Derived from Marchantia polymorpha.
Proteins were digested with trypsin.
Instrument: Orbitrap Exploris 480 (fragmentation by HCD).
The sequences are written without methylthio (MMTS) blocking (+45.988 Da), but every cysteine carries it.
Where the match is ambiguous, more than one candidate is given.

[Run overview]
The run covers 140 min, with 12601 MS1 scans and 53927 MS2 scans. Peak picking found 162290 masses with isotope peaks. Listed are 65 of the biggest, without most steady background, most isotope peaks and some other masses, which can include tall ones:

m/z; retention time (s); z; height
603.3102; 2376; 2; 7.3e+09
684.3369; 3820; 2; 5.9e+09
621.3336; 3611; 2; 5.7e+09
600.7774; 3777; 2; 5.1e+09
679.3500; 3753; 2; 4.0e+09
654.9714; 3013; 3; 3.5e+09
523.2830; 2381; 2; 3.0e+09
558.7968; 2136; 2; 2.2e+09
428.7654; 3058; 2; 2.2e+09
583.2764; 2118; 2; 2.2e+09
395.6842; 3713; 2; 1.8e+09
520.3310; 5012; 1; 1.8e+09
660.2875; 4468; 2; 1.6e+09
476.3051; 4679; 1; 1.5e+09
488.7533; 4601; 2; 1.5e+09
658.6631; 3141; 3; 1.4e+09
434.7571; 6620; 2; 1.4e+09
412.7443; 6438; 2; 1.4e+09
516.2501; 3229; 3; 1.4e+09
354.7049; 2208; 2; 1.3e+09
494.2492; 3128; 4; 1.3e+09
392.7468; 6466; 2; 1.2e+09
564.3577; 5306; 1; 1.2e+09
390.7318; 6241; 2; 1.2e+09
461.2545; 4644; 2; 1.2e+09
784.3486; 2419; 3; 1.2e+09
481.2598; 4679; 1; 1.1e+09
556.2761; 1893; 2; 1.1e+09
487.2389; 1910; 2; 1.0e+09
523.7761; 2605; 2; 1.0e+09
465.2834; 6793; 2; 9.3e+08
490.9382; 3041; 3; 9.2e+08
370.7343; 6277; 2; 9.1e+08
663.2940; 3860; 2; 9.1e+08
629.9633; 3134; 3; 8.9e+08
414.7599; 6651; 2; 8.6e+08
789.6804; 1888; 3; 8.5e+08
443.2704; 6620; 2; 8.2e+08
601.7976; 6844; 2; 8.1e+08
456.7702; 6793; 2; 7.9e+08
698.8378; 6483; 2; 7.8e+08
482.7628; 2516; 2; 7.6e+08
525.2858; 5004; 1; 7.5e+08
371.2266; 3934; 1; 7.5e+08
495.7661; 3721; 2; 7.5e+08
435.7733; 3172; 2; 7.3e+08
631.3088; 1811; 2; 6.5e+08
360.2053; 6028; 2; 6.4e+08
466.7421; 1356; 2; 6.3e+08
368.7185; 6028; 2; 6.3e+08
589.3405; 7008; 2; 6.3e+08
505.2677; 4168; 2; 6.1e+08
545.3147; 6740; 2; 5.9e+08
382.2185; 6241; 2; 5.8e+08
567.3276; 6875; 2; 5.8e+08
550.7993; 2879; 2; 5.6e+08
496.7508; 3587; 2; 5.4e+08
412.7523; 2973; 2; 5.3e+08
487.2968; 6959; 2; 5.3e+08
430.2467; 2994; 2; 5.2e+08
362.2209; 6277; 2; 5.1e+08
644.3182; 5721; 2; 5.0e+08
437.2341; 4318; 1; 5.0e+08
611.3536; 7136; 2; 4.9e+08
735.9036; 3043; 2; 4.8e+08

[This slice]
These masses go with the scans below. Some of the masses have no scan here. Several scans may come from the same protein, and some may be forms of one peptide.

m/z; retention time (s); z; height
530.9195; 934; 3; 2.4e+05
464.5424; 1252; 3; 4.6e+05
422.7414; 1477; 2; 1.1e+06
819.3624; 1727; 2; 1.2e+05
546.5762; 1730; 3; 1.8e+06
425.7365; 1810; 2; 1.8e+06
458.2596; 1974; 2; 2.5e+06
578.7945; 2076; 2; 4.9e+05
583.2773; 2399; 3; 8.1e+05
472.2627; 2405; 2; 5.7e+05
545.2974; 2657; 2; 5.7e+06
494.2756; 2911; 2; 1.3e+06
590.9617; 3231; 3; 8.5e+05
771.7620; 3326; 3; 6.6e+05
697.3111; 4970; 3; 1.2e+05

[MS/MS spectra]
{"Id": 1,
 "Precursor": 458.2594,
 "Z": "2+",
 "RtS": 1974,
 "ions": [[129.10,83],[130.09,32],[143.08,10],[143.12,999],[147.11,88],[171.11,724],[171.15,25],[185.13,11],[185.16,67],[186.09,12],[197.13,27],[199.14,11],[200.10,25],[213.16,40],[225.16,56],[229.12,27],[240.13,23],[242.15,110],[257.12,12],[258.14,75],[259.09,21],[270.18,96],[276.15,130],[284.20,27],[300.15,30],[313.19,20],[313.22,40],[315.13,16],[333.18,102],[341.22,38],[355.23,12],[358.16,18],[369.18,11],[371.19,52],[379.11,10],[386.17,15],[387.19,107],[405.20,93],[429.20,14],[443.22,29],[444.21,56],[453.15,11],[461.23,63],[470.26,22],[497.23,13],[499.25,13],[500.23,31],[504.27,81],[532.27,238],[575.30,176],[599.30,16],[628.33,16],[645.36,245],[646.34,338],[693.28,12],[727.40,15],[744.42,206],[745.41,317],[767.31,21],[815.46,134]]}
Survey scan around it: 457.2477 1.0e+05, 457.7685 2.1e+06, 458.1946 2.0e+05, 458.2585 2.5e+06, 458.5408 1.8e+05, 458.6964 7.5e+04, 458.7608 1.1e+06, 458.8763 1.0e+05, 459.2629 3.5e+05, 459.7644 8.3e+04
Interpreted peaks:
m/z 147.11: y1
m/z 276.15: y2
m/z 405.20: y3
m/z 504.27: y4
m/z 575.30: y5
m/z 646.34: y6
m/z 745.41: y7
m/z 171.11: b2
m/z 270.18: b3
m/z 341.22: b4
m/z 129.10: y1-H2O
m/z 130.09: y1-NH3
m/z 258.14: y2-H2O
m/z 387.19: y3-H2O
m/z 628.33: y6-H2O
m/z 727.40: y7-H2O
m/z 143.12: a2
m/z 313.22: a4
m/z 143.08: internal-AA
m/z 171.15: internal-VV-CO
m/z 199.14: internal-VV
m/z 229.12: internal-VE
m/z 242.15: internal-VAA
m/z 259.09: internal-EE
m/z 300.15: internal-AVE
m/z 358.16: internal-VEE
m/z 371.19: internal-AAVE
m/z 429.20: internal-AVEE
Likeliest peptide: AVVAAVEEK [firm, 99%]
Protein: CRAL-TRIO domain-containing protein (AXG93_1838s1060, A0A176WI20)

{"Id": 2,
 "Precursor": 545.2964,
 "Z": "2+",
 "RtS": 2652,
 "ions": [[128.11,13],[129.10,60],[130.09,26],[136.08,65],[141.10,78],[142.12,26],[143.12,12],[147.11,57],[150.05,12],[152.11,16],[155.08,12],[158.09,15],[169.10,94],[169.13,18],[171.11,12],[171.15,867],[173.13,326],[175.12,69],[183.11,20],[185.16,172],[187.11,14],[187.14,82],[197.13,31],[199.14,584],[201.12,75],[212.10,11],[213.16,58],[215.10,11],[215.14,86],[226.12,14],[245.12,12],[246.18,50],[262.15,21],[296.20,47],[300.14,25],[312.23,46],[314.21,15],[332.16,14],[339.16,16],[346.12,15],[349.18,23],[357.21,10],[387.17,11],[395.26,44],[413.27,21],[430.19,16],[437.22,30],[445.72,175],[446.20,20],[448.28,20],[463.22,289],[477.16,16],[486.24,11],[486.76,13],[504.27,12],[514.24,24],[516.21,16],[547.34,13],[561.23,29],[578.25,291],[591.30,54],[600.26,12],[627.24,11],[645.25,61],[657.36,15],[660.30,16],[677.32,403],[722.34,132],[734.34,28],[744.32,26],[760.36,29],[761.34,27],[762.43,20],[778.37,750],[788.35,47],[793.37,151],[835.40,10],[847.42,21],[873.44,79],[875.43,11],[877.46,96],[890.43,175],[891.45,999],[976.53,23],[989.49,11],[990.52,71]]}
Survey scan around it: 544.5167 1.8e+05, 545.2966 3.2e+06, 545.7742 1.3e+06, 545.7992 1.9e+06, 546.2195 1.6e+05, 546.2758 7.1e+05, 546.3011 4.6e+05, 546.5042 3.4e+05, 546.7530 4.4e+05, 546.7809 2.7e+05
Interpreted peaks:
m/z 175.12: y1
m/z 262.15: y2
m/z 349.18: y3
m/z 463.22: y4
m/z 578.25: y5
m/z 677.32: y6
m/z 339.16: y6 2+
m/z 778.37: y7
m/z 891.45: y8
m/z 990.52: y9
m/z 199.14: b2
m/z 312.23: b3
m/z 413.27: b4
m/z 158.09: y1-NH3
m/z 245.12: y2-NH3
m/z 332.16: y3-NH3
m/z 446.20: y4-NH3
m/z 561.23: y5-NH3
m/z 660.30: y6-NH3
m/z 760.36: y7-H2O
m/z 761.34: y7-NH3
m/z 873.44: y8-H2O
m/z 437.22: y8-H2O 2+
m/z 486.76: y9-H2O 2+
m/z 395.26: b4-H2O
m/z 171.15: a2
m/z 173.13: internal-TV-CO
m/z 183.11: internal-TV-H2O
m/z 185.16: internal-VL-CO
m/z 187.11: internal-VD-CO
m/z 187.14: internal-LT-CO
m/z 197.13: internal-LT-H2O
m/z 201.12: internal-TV
m/z 213.16: internal-VL
m/z 215.10: internal-VD
m/z 215.14: internal-LT
m/z 296.20: internal-VLT-H2O
m/z 314.21: internal-VLT
m/z 430.19: internal-TVDN
Likeliest peptide: VVLTVDNSSR [firm, 99%]
Protein: CRAL-TRIO domain-containing protein (AXG93_1838s1060, A0A176WI20)

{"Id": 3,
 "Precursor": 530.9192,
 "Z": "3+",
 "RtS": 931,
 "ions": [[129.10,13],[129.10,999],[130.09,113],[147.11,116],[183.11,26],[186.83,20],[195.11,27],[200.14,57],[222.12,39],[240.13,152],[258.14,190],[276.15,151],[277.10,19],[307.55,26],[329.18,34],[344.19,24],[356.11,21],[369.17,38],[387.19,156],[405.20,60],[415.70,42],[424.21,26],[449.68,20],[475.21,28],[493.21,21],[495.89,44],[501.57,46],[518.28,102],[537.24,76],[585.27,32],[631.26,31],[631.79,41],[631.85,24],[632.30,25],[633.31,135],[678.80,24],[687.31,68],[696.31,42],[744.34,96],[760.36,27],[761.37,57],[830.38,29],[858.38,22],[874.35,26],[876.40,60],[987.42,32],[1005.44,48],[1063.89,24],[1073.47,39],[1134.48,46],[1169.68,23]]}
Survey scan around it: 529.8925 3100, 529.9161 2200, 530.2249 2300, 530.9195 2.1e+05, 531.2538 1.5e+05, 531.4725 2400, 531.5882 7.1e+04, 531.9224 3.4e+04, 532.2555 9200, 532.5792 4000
Interpreted peaks:
m/z 147.11: y1
m/z 276.15: y2
m/z 405.20: y3
m/z 518.28: y4
m/z 633.31: y5
m/z 761.37: y6
m/z 876.40: y7
m/z 1005.44: y8
m/z 1134.48: y9
m/z 631.79: y10 2+
m/z 696.31: y11 2+
m/z 760.36: y12 2+
m/z 200.14: b2
m/z 329.18: b3
m/z 830.38: b7
m/z 415.70: b7 2+
m/z 1073.47: b9
m/z 537.24: b9 2+
m/z 129.10: y1-H2O
m/z 130.09: y1-NH3
m/z 258.14: y2-H2O
m/z 387.19: y3-H2O
m/z 744.34: y6-NH3
m/z 858.38: y7-H2O
m/z 987.42: y8-H2O
m/z 687.31: y11-H2O 2+
m/z 183.11: b2-NH3
m/z 585.27: b10-NH3 2+
Likeliest peptide: AKEKEEDQDLEEK [firm, 99%]
Protein: Nucleolar protein 14 (AXG93_777s1130, A0A176VRH7)

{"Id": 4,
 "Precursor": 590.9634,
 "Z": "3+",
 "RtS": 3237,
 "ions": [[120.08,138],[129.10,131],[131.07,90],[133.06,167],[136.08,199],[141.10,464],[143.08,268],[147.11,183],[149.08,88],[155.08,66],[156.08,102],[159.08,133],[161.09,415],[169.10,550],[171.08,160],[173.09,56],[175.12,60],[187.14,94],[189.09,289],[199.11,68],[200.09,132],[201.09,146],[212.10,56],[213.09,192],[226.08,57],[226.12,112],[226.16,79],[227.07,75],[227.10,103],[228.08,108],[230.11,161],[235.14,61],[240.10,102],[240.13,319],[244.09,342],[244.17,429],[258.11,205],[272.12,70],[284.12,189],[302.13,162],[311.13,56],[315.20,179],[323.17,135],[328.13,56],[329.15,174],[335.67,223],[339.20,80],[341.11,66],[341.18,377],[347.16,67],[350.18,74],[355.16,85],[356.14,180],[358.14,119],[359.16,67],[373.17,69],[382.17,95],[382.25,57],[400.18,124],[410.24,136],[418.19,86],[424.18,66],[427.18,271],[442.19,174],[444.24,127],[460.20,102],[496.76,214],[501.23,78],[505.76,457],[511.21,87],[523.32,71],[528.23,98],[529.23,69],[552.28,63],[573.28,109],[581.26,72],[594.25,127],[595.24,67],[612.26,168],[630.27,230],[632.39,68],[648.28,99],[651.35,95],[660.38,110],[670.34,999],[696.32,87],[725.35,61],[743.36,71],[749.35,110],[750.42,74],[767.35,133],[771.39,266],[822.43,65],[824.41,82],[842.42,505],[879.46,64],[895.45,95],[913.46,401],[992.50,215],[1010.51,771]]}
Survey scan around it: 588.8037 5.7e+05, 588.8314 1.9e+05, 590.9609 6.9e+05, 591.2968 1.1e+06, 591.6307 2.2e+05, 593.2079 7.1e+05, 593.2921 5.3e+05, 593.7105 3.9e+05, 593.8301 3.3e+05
Interpreted peaks:
m/z 147.11: y1
m/z 244.17: y2
m/z 315.20: y3
m/z 444.24: y4
m/z 573.28: y5
m/z 670.34: y6
m/z 335.67: y6 2+
m/z 771.39: y7
m/z 842.42: y8
m/z 913.46: y9
m/z 1010.51: y10
m/z 505.76: y10 2+
m/z 189.09: b2
m/z 347.16: b4
m/z 418.19: b5
m/z 648.28: b7
m/z 129.10: y1-H2O
m/z 226.16: y2-H2O
m/z 824.41: y8-H2O
m/z 895.45: y9-H2O
m/z 992.50: y10-H2O
m/z 496.76: y10-H2O 2+
m/z 171.08: b2-H2O
m/z 258.11: b3-H2O
m/z 329.15: b4-H2O
m/z 400.18: b5-H2O
m/z 529.23: b6-H2O
m/z 630.27: b7-H2O
m/z 743.36: b8-H2O
m/z 161.09: a2
m/z 141.10: internal-PA-CO
m/z 143.08: internal-AA
m/z 155.08: internal-AT-H2O
m/z 159.08: internal-SA
m/z 169.10: internal-PA
m/z 173.09: internal-AT
m/z 199.11: internal-TP
m/z 201.09: internal-AE
m/z 212.10: internal-SAA-H2O
m/z 227.10: internal-PE
m/z 230.11: internal-SAA
m/z 240.13: internal-PAA
m/z 272.12: internal-AAE
m/z 284.12: internal-AET-H2O
m/z 302.13: internal-AET
m/z 341.18: internal-PAAT
m/z 356.14: internal-PEE
m/z 359.16: internal-SAAE
m/z 373.17: internal-AAET
m/z 427.18: internal-PEEA
Likeliest peptide: STSAAETIPAATPEEAPK [firm, 99%]
Protein: CRAL-TRIO domain-containing protein (AXG93_1838s1060, A0A176WI20)

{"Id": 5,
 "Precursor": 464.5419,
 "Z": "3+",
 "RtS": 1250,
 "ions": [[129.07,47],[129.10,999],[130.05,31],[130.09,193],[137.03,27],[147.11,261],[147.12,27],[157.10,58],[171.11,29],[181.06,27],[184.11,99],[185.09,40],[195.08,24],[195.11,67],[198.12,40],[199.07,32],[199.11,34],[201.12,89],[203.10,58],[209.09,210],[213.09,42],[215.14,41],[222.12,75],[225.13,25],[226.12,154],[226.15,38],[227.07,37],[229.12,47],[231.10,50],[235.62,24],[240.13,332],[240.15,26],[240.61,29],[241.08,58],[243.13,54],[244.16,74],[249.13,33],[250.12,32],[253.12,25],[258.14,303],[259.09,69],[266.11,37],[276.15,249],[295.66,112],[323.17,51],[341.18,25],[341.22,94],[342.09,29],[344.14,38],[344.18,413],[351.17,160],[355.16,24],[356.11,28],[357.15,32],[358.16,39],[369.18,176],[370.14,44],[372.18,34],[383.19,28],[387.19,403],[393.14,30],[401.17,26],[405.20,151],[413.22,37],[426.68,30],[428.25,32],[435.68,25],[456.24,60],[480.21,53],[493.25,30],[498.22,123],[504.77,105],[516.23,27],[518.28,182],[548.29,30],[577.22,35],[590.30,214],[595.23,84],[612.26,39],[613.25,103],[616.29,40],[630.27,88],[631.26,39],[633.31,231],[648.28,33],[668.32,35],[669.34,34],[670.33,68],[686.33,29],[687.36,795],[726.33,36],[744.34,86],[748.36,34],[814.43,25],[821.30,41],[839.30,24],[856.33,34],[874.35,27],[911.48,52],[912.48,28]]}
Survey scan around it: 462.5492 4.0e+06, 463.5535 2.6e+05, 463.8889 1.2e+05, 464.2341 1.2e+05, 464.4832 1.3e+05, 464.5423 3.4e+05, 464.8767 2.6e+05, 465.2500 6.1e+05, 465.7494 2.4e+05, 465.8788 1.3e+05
Relative to scan 3, this peptide measures about 199.13 Da lighter. Recurring here: that scan's y1, y2, y3, y4 and y5. Moved by the same mass: that scan's b7 to 631.26 (b5 here), b9 to 874.35 (b7 here).
Interpreted peaks:
m/z 147.11: y1
m/z 276.15: y2
m/z 405.20: y3
m/z 203.10: y3 2+
m/z 518.28: y4
m/z 633.31: y5
m/z 258.14: b2
m/z 387.19: b3
m/z 516.23: b4
m/z 631.26: b5
m/z 874.35: b7
m/z 129.10: y1-H2O
m/z 130.09: y1-NH3
m/z 744.34: y6-NH3
m/z 372.18: y6-H2O 2+
m/z 240.13: b2-H2O
m/z 369.18: b3-H2O
m/z 185.09: b3-H2O 2+
m/z 498.22: b4-H2O
m/z 613.25: b5-H2O
m/z 856.33: b7-H2O
m/z 358.16: internal-DLE
Likeliest peptide: EKEEDQDLEEK [firm, 99%]
Protein: Nucleolar protein 14 (AXG93_777s1130, A0A176VRH7)

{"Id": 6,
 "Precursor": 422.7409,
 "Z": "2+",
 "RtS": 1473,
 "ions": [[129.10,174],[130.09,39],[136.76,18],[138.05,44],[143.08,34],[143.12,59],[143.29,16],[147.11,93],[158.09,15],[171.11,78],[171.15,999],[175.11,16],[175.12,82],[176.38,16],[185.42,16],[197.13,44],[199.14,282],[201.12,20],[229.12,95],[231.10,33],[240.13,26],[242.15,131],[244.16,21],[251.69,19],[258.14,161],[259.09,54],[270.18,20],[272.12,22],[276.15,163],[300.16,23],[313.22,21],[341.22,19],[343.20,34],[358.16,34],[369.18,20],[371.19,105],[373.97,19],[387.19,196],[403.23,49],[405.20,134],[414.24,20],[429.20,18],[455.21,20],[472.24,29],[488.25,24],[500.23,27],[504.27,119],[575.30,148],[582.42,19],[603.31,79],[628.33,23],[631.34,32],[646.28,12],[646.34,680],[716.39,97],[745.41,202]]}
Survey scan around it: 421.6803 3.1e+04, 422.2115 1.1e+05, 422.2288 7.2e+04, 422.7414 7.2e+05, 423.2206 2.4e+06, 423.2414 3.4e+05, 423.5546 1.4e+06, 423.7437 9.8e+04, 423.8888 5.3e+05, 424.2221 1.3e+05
Against scan 1, this peptide measures about 71.04 Da lighter. The peaks in common include that scan's y1, y2, y3, y4, y5, y6 and y7. Shifted by that mass: scan 1's b3 to 199.14 (b2 here), b4 to 270.18 (b3 here).
Interpreted peaks:
m/z 147.11: y1
m/z 276.15: y2
m/z 405.20: y3
m/z 504.27: y4
m/z 575.30: y5
m/z 646.34: y6
m/z 745.41: y7
m/z 199.14: b2
m/z 270.18: b3
m/z 341.22: b4
m/z 129.10: y1-H2O
m/z 130.09: y1-NH3
m/z 258.14: y2-H2O
m/z 387.19: y3-H2O
m/z 628.33: y6-H2O
m/z 171.15: a2
m/z 313.22: a4
m/z 143.08: internal-AA
m/z 143.12: internal-VA-CO
m/z 171.11: internal-VA
m/z 201.12: internal-VE-CO
m/z 229.12: internal-VE
m/z 231.10: internal-EE-CO
m/z 242.15: internal-VAA
m/z 259.09: internal-EE
m/z 300.16: internal-AVE
m/z 358.16: internal-VEE
m/z 371.19: internal-AAVE
m/z 429.20: internal-AVEE
Likeliest peptide: VVAAVEEK [firm, 99%]
Protein: CRAL-TRIO domain-containing protein (AXG93_1838s1060, A0A176WI20)

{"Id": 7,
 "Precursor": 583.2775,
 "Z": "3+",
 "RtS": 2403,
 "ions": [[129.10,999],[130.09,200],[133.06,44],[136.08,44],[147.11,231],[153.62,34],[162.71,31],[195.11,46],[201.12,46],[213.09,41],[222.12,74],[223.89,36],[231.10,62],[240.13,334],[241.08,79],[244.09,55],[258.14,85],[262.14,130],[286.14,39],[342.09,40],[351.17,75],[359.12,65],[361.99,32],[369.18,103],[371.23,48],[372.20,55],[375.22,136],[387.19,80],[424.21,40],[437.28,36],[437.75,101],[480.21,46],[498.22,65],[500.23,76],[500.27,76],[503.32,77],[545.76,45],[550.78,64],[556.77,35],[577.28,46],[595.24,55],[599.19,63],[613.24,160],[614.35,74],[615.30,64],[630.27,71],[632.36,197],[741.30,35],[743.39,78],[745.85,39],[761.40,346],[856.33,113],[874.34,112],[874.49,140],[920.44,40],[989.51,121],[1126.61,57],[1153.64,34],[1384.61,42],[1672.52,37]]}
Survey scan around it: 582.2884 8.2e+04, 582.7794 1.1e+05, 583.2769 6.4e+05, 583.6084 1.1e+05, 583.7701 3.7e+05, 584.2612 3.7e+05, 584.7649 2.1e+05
Relative to scan 5, the neutral mass is about 356.21 Da heavier. Shared peaks include that scan's b2, b3, b7 and y1. Moved by the same mass: that scan's y2 to 632.36 (y5 here), y3 to 761.40 (y6 here), y4 to 874.49 (y7 here), y5 to 989.51 (y8 here).
Interpreted peaks:
m/z 147.11: y1
m/z 262.14: y2
m/z 375.22: y3
m/z 503.32: y4
m/z 632.36: y5
m/z 761.40: y6
m/z 874.49: y7
m/z 437.75: y7 2+
m/z 989.51: y8
m/z 745.85: y12 2+
m/z 258.14: b2
m/z 387.19: b3
m/z 874.34: b7
m/z 129.10: y1-H2O
m/z 130.09: y1-NH3
m/z 614.35: y5-H2O
m/z 743.39: y6-H2O
m/z 372.20: y6-H2O 2+
m/z 550.78: y9-NH3 2+
m/z 240.13: b2-H2O
m/z 369.18: b3-H2O
m/z 498.22: b4-H2O
m/z 613.24: b5-H2O
m/z 741.30: b6-H2O
m/z 856.33: b7-H2O
m/z 577.28: parent-H2O 3+
m/z 244.09: internal-DQ
m/z 359.12: internal-DQD
m/z 371.23: internal-EKL
m/z 500.27: internal-LEEK
Likeliest peptide: EKEEDQDLEEKLDK [firm, 99%]
Protein: Nucleolar protein 14 (AXG93_777s1130, A0A176VRH7)

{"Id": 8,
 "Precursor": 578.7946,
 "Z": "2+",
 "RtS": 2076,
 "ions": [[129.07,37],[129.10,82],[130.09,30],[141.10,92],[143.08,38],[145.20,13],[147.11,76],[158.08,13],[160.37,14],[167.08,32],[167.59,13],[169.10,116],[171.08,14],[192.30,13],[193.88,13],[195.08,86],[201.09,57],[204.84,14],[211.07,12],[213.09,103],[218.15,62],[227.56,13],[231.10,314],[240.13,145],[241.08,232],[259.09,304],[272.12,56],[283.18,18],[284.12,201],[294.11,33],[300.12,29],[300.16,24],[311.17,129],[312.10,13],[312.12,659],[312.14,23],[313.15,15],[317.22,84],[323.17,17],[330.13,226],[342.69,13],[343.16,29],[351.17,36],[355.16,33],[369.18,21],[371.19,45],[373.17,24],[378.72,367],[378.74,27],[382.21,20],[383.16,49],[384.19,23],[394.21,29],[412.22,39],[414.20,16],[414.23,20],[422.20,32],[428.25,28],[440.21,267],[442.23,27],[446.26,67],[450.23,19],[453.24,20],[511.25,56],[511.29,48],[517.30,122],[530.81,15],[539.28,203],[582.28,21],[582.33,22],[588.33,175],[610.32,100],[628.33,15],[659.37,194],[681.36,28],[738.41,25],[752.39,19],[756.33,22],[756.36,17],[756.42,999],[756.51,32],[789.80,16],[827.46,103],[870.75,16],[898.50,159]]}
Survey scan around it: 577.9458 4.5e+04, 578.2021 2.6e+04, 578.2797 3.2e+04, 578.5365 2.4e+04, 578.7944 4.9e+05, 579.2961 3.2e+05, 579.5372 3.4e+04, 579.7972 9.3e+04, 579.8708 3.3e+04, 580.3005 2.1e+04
Interpreted peaks:
m/z 147.11: y1
m/z 218.15: y2
m/z 317.22: y3
m/z 446.26: y4
m/z 517.30: y5
m/z 588.33: y6
m/z 659.37: y7
m/z 756.42: y8
m/z 378.72: y8 2+
m/z 827.46: y9
m/z 414.23: y9 2+
m/z 898.50: y10
m/z 259.09: b2
m/z 330.13: b3
m/z 129.10: y1-H2O
m/z 130.09: y1-NH3
m/z 428.25: y4-H2O
m/z 738.41: y8-H2O
m/z 241.08: b2-H2O
m/z 312.12: b3-H2O
m/z 383.16: b4-H2O
m/z 231.10: a2
m/z 141.10: internal-AP-CO
m/z 143.08: internal-AA
m/z 169.10: internal-AP
m/z 201.09: internal-EA
m/z 240.13: internal-AAP
m/z 272.12: internal-EAA
m/z 300.16: internal-AEV
m/z 311.17: internal-AAPA
m/z 343.16: internal-AAAE
m/z 369.18: internal-EAAP
m/z 371.19: internal-AAEV
m/z 440.21: internal-PAAAE
m/z 539.28: internal-PAAAEV
Likeliest peptide: EEAAPAAAEVAK [firm, 99%]
Protein: CRAL-TRIO domain-containing protein (AXG93_1838s1060, A0A176WI20)

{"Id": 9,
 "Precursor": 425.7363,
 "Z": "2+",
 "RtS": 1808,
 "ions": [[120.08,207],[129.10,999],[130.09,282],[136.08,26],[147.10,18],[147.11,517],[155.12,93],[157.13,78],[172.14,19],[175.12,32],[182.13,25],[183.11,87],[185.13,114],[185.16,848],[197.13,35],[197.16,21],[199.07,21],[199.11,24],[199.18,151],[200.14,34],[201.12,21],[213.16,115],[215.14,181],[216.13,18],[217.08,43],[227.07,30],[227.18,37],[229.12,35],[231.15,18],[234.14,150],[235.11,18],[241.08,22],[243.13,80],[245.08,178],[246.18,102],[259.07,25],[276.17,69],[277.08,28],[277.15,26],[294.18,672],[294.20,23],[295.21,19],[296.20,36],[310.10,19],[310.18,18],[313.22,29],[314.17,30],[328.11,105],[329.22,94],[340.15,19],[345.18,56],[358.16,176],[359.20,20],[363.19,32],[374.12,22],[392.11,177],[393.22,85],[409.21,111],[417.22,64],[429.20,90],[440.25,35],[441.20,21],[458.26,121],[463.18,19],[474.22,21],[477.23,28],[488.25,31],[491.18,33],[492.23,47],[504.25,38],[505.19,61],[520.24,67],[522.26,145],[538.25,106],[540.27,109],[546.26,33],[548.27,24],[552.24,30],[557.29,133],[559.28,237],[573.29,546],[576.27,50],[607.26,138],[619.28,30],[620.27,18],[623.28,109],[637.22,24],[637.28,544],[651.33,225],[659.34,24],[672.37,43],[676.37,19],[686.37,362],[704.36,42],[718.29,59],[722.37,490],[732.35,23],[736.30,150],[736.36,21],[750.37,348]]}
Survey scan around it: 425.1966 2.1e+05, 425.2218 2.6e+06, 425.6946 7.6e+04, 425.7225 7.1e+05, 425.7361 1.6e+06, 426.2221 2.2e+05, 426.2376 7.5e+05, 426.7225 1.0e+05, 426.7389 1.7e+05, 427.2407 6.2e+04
Interpreted peaks:
m/z 147.11: y1
m/z 294.18: y2
m/z 409.21: y3
m/z 538.25: y4
m/z 651.33: y5
m/z 722.37: y6
m/z 200.14: b2
m/z 313.22: b3
m/z 557.29: b5
m/z 704.36: b6
m/z 129.10: y1-H2O
m/z 130.09: y1-NH3
m/z 276.17: y2-H2O
m/z 277.15: y2-NH3
m/z 520.24: y4-H2O
m/z 182.13: b2-H2O
m/z 183.11: b2-NH3
m/z 295.21: b3-H2O
m/z 296.20: b3-NH3
m/z 540.27: b5-NH3
m/z 172.14: a2
m/z 676.37: a6
m/z 417.22: parent-NH3 2+
m/z 314.17: internal-ALE
m/z 340.15: internal-LED-H2O
m/z 358.16: internal-LED
m/z 429.20: internal-ALED
m/z 120.08: F immonium
Likeliest peptide: KALEDFK [firm, 99%]
Protein: CRAL-TRIO domain-containing protein (AXG93_1838s1060, A0A176WI20)

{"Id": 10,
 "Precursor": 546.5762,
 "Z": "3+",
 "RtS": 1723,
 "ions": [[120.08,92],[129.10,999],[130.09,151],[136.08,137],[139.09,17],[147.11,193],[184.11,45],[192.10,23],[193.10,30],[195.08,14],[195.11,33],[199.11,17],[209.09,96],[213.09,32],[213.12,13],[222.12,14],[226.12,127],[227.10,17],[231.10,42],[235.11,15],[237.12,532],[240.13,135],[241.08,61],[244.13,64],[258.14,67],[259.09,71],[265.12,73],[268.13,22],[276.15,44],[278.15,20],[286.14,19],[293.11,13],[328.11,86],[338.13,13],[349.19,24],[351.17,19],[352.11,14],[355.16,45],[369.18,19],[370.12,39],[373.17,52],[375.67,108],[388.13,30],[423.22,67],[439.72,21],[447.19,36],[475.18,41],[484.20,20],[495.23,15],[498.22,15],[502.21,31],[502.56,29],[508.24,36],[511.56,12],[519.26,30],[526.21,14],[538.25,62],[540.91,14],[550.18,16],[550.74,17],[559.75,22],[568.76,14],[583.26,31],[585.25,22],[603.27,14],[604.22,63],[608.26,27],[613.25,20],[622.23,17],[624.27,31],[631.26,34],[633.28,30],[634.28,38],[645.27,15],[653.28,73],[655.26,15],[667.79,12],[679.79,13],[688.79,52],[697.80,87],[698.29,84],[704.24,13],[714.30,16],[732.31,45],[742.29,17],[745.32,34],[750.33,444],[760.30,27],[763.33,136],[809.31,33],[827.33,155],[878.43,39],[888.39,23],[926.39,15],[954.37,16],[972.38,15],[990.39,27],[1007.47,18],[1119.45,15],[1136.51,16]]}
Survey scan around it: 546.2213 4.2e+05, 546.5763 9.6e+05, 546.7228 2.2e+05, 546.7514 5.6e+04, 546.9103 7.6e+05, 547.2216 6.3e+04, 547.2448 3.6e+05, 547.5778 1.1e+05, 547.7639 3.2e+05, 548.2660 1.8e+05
Interpreted peaks:
m/z 147.11: y1
m/z 276.15: y2
m/z 423.22: y3
m/z 538.25: y4
m/z 653.28: y5
m/z 750.33: y6
m/z 375.67: y6 2+
m/z 878.43: y7
m/z 439.72: y7 2+
m/z 1007.47: y8
m/z 1136.51: y9
m/z 568.76: y9 2+
m/z 633.28: y10 2+
m/z 697.80: y11 2+
m/z 508.24: y12 3+
m/z 244.13: b2
m/z 373.17: b3
m/z 502.21: b4
m/z 631.26: b5
m/z 760.30: b6
m/z 888.39: b7
m/z 550.74: b9 2+
m/z 608.26: b10 2+
m/z 129.10: y1-H2O
m/z 130.09: y1-NH3
m/z 258.14: y2-H2O
m/z 732.31: y6-H2O
m/z 495.23: y8-H2O 2+
m/z 559.75: y9-H2O 2+
m/z 624.27: y10-H2O 2+
m/z 688.79: y11-H2O 2+
m/z 226.12: b2-H2O
m/z 227.10: b2-NH3
m/z 355.16: b3-H2O
m/z 484.20: b4-H2O
m/z 613.25: b5-H2O
m/z 742.29: b6-H2O
m/z 540.91: parent-NH3 3+
m/z 328.11: internal-PDD
m/z 370.12: internal-EEE-H2O
m/z 388.13: internal-EEE
m/z 475.18: internal-PDDF
m/z 604.22: internal-PDDFE
m/z 120.08: F immonium
Likeliest peptide: DKEEEEKPDDFEK [firm, 99%]
Protein: Nucleolar protein 14 (AXG93_777s1130, A0A176VRH7)

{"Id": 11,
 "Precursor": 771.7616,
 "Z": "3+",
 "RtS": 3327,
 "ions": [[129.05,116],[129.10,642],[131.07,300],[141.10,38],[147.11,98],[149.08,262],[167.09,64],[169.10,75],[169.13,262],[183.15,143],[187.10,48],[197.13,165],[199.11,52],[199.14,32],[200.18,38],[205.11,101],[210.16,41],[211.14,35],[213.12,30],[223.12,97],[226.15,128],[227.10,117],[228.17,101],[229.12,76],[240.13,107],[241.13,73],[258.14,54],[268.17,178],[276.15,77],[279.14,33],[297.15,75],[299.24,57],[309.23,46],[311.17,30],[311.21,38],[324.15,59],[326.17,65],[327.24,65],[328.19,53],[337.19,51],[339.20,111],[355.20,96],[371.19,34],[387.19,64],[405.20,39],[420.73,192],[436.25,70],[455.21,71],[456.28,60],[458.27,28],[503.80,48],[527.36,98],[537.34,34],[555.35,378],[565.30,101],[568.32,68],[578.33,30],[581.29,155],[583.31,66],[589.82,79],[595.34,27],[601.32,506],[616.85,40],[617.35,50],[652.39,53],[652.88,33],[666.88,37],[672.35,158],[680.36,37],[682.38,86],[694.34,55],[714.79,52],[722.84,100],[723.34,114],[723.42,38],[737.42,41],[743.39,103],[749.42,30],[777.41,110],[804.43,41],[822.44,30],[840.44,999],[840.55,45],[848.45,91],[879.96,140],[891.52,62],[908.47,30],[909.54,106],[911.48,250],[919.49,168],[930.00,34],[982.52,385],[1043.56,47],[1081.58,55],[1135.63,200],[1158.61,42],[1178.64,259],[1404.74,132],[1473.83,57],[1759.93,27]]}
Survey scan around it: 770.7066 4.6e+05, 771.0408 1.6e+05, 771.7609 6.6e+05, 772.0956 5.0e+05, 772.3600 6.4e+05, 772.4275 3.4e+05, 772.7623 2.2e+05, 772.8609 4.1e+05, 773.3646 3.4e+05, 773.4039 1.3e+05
Interpreted peaks:
m/z 147.11: y1
m/z 276.15: y2
m/z 405.20: y3
m/z 601.32: y5
m/z 672.35: y6
m/z 743.39: y7
m/z 840.44: y8
m/z 420.73: y8 2+
m/z 911.48: y9
m/z 982.52: y10
m/z 1081.58: y11
m/z 1178.64: y12
m/z 589.82: y12 2+
m/z 1404.74: y14
m/z 879.96: y17 2+
m/z 1043.56: y20 2+
m/z 228.17: b2
m/z 327.24: b3
m/z 456.28: b4
m/z 555.35: b5
m/z 909.54: b8
m/z 503.80: b9 2+
m/z 1135.63: b10
m/z 568.32: b10 2+
m/z 616.85: b11 2+
m/z 1473.83: b14
m/z 737.42: b14 2+
m/z 129.10: y1-H2O
m/z 258.14: y2-H2O
m/z 387.19: y3-H2O
m/z 583.31: y5-H2O
m/z 822.44: y8-H2O
m/z 210.16: b2-H2O
m/z 211.14: b2-NH3
m/z 309.23: b3-H2O
m/z 537.34: b5-H2O
m/z 891.52: b8-H2O
m/z 200.18: a2
m/z 299.24: a3
m/z 527.36: a5
m/z 141.10: internal-AP-CO
m/z 169.10: internal-AP
m/z 169.13: internal-VP-CO
m/z 197.13: internal-VP
m/z 199.11: internal-EP-CO
m/z 199.14: internal-VV
m/z 226.15: internal-PK
m/z 227.10: internal-EP
m/z 229.12: internal-VE
m/z 240.13: internal-AAP
m/z 268.17: internal-PVA
m/z 311.17: internal-AAPA
m/z 324.15: internal-PEP
m/z 326.17: internal-EVP
m/z 328.19: internal-VVE
m/z 337.19: internal-PAAP
m/z 339.20: internal-PVAA
m/z 355.20: internal-PKE
m/z 436.25: internal-PVAAP
m/z 455.21: internal-PVEE
m/z 565.30: internal-PEPVAA
m/z 581.29: internal-PKEPE
m/z 617.35: b11 2+ isotope
Likeliest peptide: KVVEVPKEPEPVAAPAAPVEEK [firm, 99%]
Protein: CRAL-TRIO domain-containing protein (AXG93_1838s1060, A0A176WI20)

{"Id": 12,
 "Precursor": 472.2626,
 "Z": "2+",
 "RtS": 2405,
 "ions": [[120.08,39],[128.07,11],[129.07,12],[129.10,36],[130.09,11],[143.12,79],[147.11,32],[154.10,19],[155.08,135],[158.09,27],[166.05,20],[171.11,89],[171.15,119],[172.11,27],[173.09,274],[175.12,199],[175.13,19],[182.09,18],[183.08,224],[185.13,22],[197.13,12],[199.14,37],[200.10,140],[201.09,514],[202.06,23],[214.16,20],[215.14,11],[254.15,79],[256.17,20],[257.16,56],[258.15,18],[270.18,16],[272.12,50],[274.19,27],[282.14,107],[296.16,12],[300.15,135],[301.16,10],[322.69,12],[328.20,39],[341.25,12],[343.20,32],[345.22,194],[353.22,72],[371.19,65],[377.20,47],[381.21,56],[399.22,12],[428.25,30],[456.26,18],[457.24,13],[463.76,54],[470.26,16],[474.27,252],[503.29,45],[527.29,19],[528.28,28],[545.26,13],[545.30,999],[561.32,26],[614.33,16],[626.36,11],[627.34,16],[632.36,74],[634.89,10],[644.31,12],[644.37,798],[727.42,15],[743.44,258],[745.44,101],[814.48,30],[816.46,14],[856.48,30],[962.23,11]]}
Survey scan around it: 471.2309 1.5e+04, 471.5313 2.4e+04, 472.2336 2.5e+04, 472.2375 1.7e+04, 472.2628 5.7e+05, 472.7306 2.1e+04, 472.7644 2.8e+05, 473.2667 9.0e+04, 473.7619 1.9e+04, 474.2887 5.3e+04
Interpreted peaks:
m/z 175.12: y1
m/z 274.19: y2
m/z 345.22: y3
m/z 474.27: y4
m/z 545.30: y5
m/z 644.37: y6
m/z 322.69: y6 2+
m/z 743.44: y7
m/z 814.48: y8
m/z 201.09: b2
m/z 300.15: b3
m/z 399.22: b4
m/z 470.26: b5
m/z 158.09: y1-NH3
m/z 257.16: y2-NH3
m/z 328.20: y3-NH3
m/z 456.26: y4-H2O
m/z 457.24: y4-NH3
m/z 527.29: y5-H2O
m/z 528.28: y5-NH3
m/z 626.36: y6-H2O
m/z 627.34: y6-NH3
m/z 183.08: b2-H2O
m/z 282.14: b3-H2O
m/z 381.21: b4-H2O
m/z 173.09: a2
m/z 143.12: internal-AV-CO
m/z 171.11: internal-AV
m/z 171.15: internal-VV-CO
m/z 199.14: internal-VV
m/z 270.18: internal-AVV
m/z 272.12: internal-AEA
m/z 371.19: internal-VAEA
Likeliest peptide: EAVVAEAVR [firm, 99%]
Protein: CRAL-TRIO domain-containing protein (AXG93_1838s1060, A0A176WI20)

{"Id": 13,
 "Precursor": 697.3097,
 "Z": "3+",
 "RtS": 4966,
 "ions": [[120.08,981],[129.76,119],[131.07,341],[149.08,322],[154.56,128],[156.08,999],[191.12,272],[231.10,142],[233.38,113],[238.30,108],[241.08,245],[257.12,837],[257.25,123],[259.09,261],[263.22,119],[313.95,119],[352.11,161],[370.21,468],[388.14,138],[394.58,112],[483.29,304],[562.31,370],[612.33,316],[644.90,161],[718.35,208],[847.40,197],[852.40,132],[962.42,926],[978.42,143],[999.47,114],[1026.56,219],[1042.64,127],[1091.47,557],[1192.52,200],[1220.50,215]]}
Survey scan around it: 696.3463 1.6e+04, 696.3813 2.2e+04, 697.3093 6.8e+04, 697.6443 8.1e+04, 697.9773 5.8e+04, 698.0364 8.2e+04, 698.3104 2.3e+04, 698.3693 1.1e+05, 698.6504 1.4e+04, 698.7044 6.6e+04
Interpreted peaks:
m/z 156.08: y1
m/z 257.12: y2
m/z 370.21: y3
m/z 483.29: y4
m/z 612.33: y5
m/z 999.47: y8
m/z 718.35: b6
m/z 847.40: b7
m/z 962.42: b8
m/z 1091.47: b9
m/z 1220.50: b10
m/z 852.40: y7-H2O
m/z 191.12: a2
m/z 1192.52: a10
m/z 231.10: internal-EE-CO
m/z 241.08: internal-EE-H2O
m/z 259.09: internal-EE
m/z 388.14: internal-EEE
m/z 120.08: F immonium
Likeliest peptide: FALRDDEDEEEEEILTH [firm, 99%]
Protein: Nucleolar protein 14 (AXG93_777s1130, A0A176VRH7)

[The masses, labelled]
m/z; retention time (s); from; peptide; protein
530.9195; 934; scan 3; AKEKEEDQDLEEK; Nucleolar protein 14 (A0A176VRH7)
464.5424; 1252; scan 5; EKEEDQDLEEK; Nucleolar protein 14 (A0A176VRH7)
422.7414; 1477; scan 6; VVAAVEEK; CRAL-TRIO domain-containing protein (A0A176WI20)
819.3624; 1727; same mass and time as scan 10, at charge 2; DKEEEEKPDDFEK; Nucleolar protein 14 (A0A176VRH7)
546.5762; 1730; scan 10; DKEEEEKPDDFEK; Nucleolar protein 14 (A0A176VRH7)
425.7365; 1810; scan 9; KALEDFK; CRAL-TRIO domain-containing protein (A0A176WI20)
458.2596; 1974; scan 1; AVVAAVEEK; CRAL-TRIO domain-containing protein (A0A176WI20)
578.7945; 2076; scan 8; EEAAPAAAEVAK; CRAL-TRIO domain-containing protein (A0A176WI20)
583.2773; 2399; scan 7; EKEEDQDLEEKLDK; Nucleolar protein 14 (A0A176VRH7)
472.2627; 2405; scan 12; EAVVAEAVR; CRAL-TRIO domain-containing protein (A0A176WI20)
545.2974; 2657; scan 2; VVLTVDNSSR; CRAL-TRIO domain-containing protein (A0A176WI20)
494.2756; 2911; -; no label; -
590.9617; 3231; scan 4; STSAAETIPAATPEEAPK; CRAL-TRIO domain-containing protein (A0A176WI20)
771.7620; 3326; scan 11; KVVEVPKEPEPVAAPAAPVEEK; CRAL-TRIO domain-containing protein (A0A176WI20)
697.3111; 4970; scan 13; FALRDDEDEEEEEILTH; Nucleolar protein 14 (A0A176VRH7)

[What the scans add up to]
- Scans 1, 2, 4, 6, 8, 9, 11 and 12: 8 peptides of CRAL-TRIO domain-containing protein (AXG93_1838s1060, A0A176WI20). These scans cover residues 17-25, 36-53, 100-106, 123-144, 192-200, 288-299 and 634-643 of its 666 residues.
- Scans 3, 5, 7, 10 and 13: 5 peptides of Nucleolar protein 14 (AXG93_777s1130, A0A176VRH7). These scans cover residues 128-144, 220-235 and 275-287 of its 976 residues.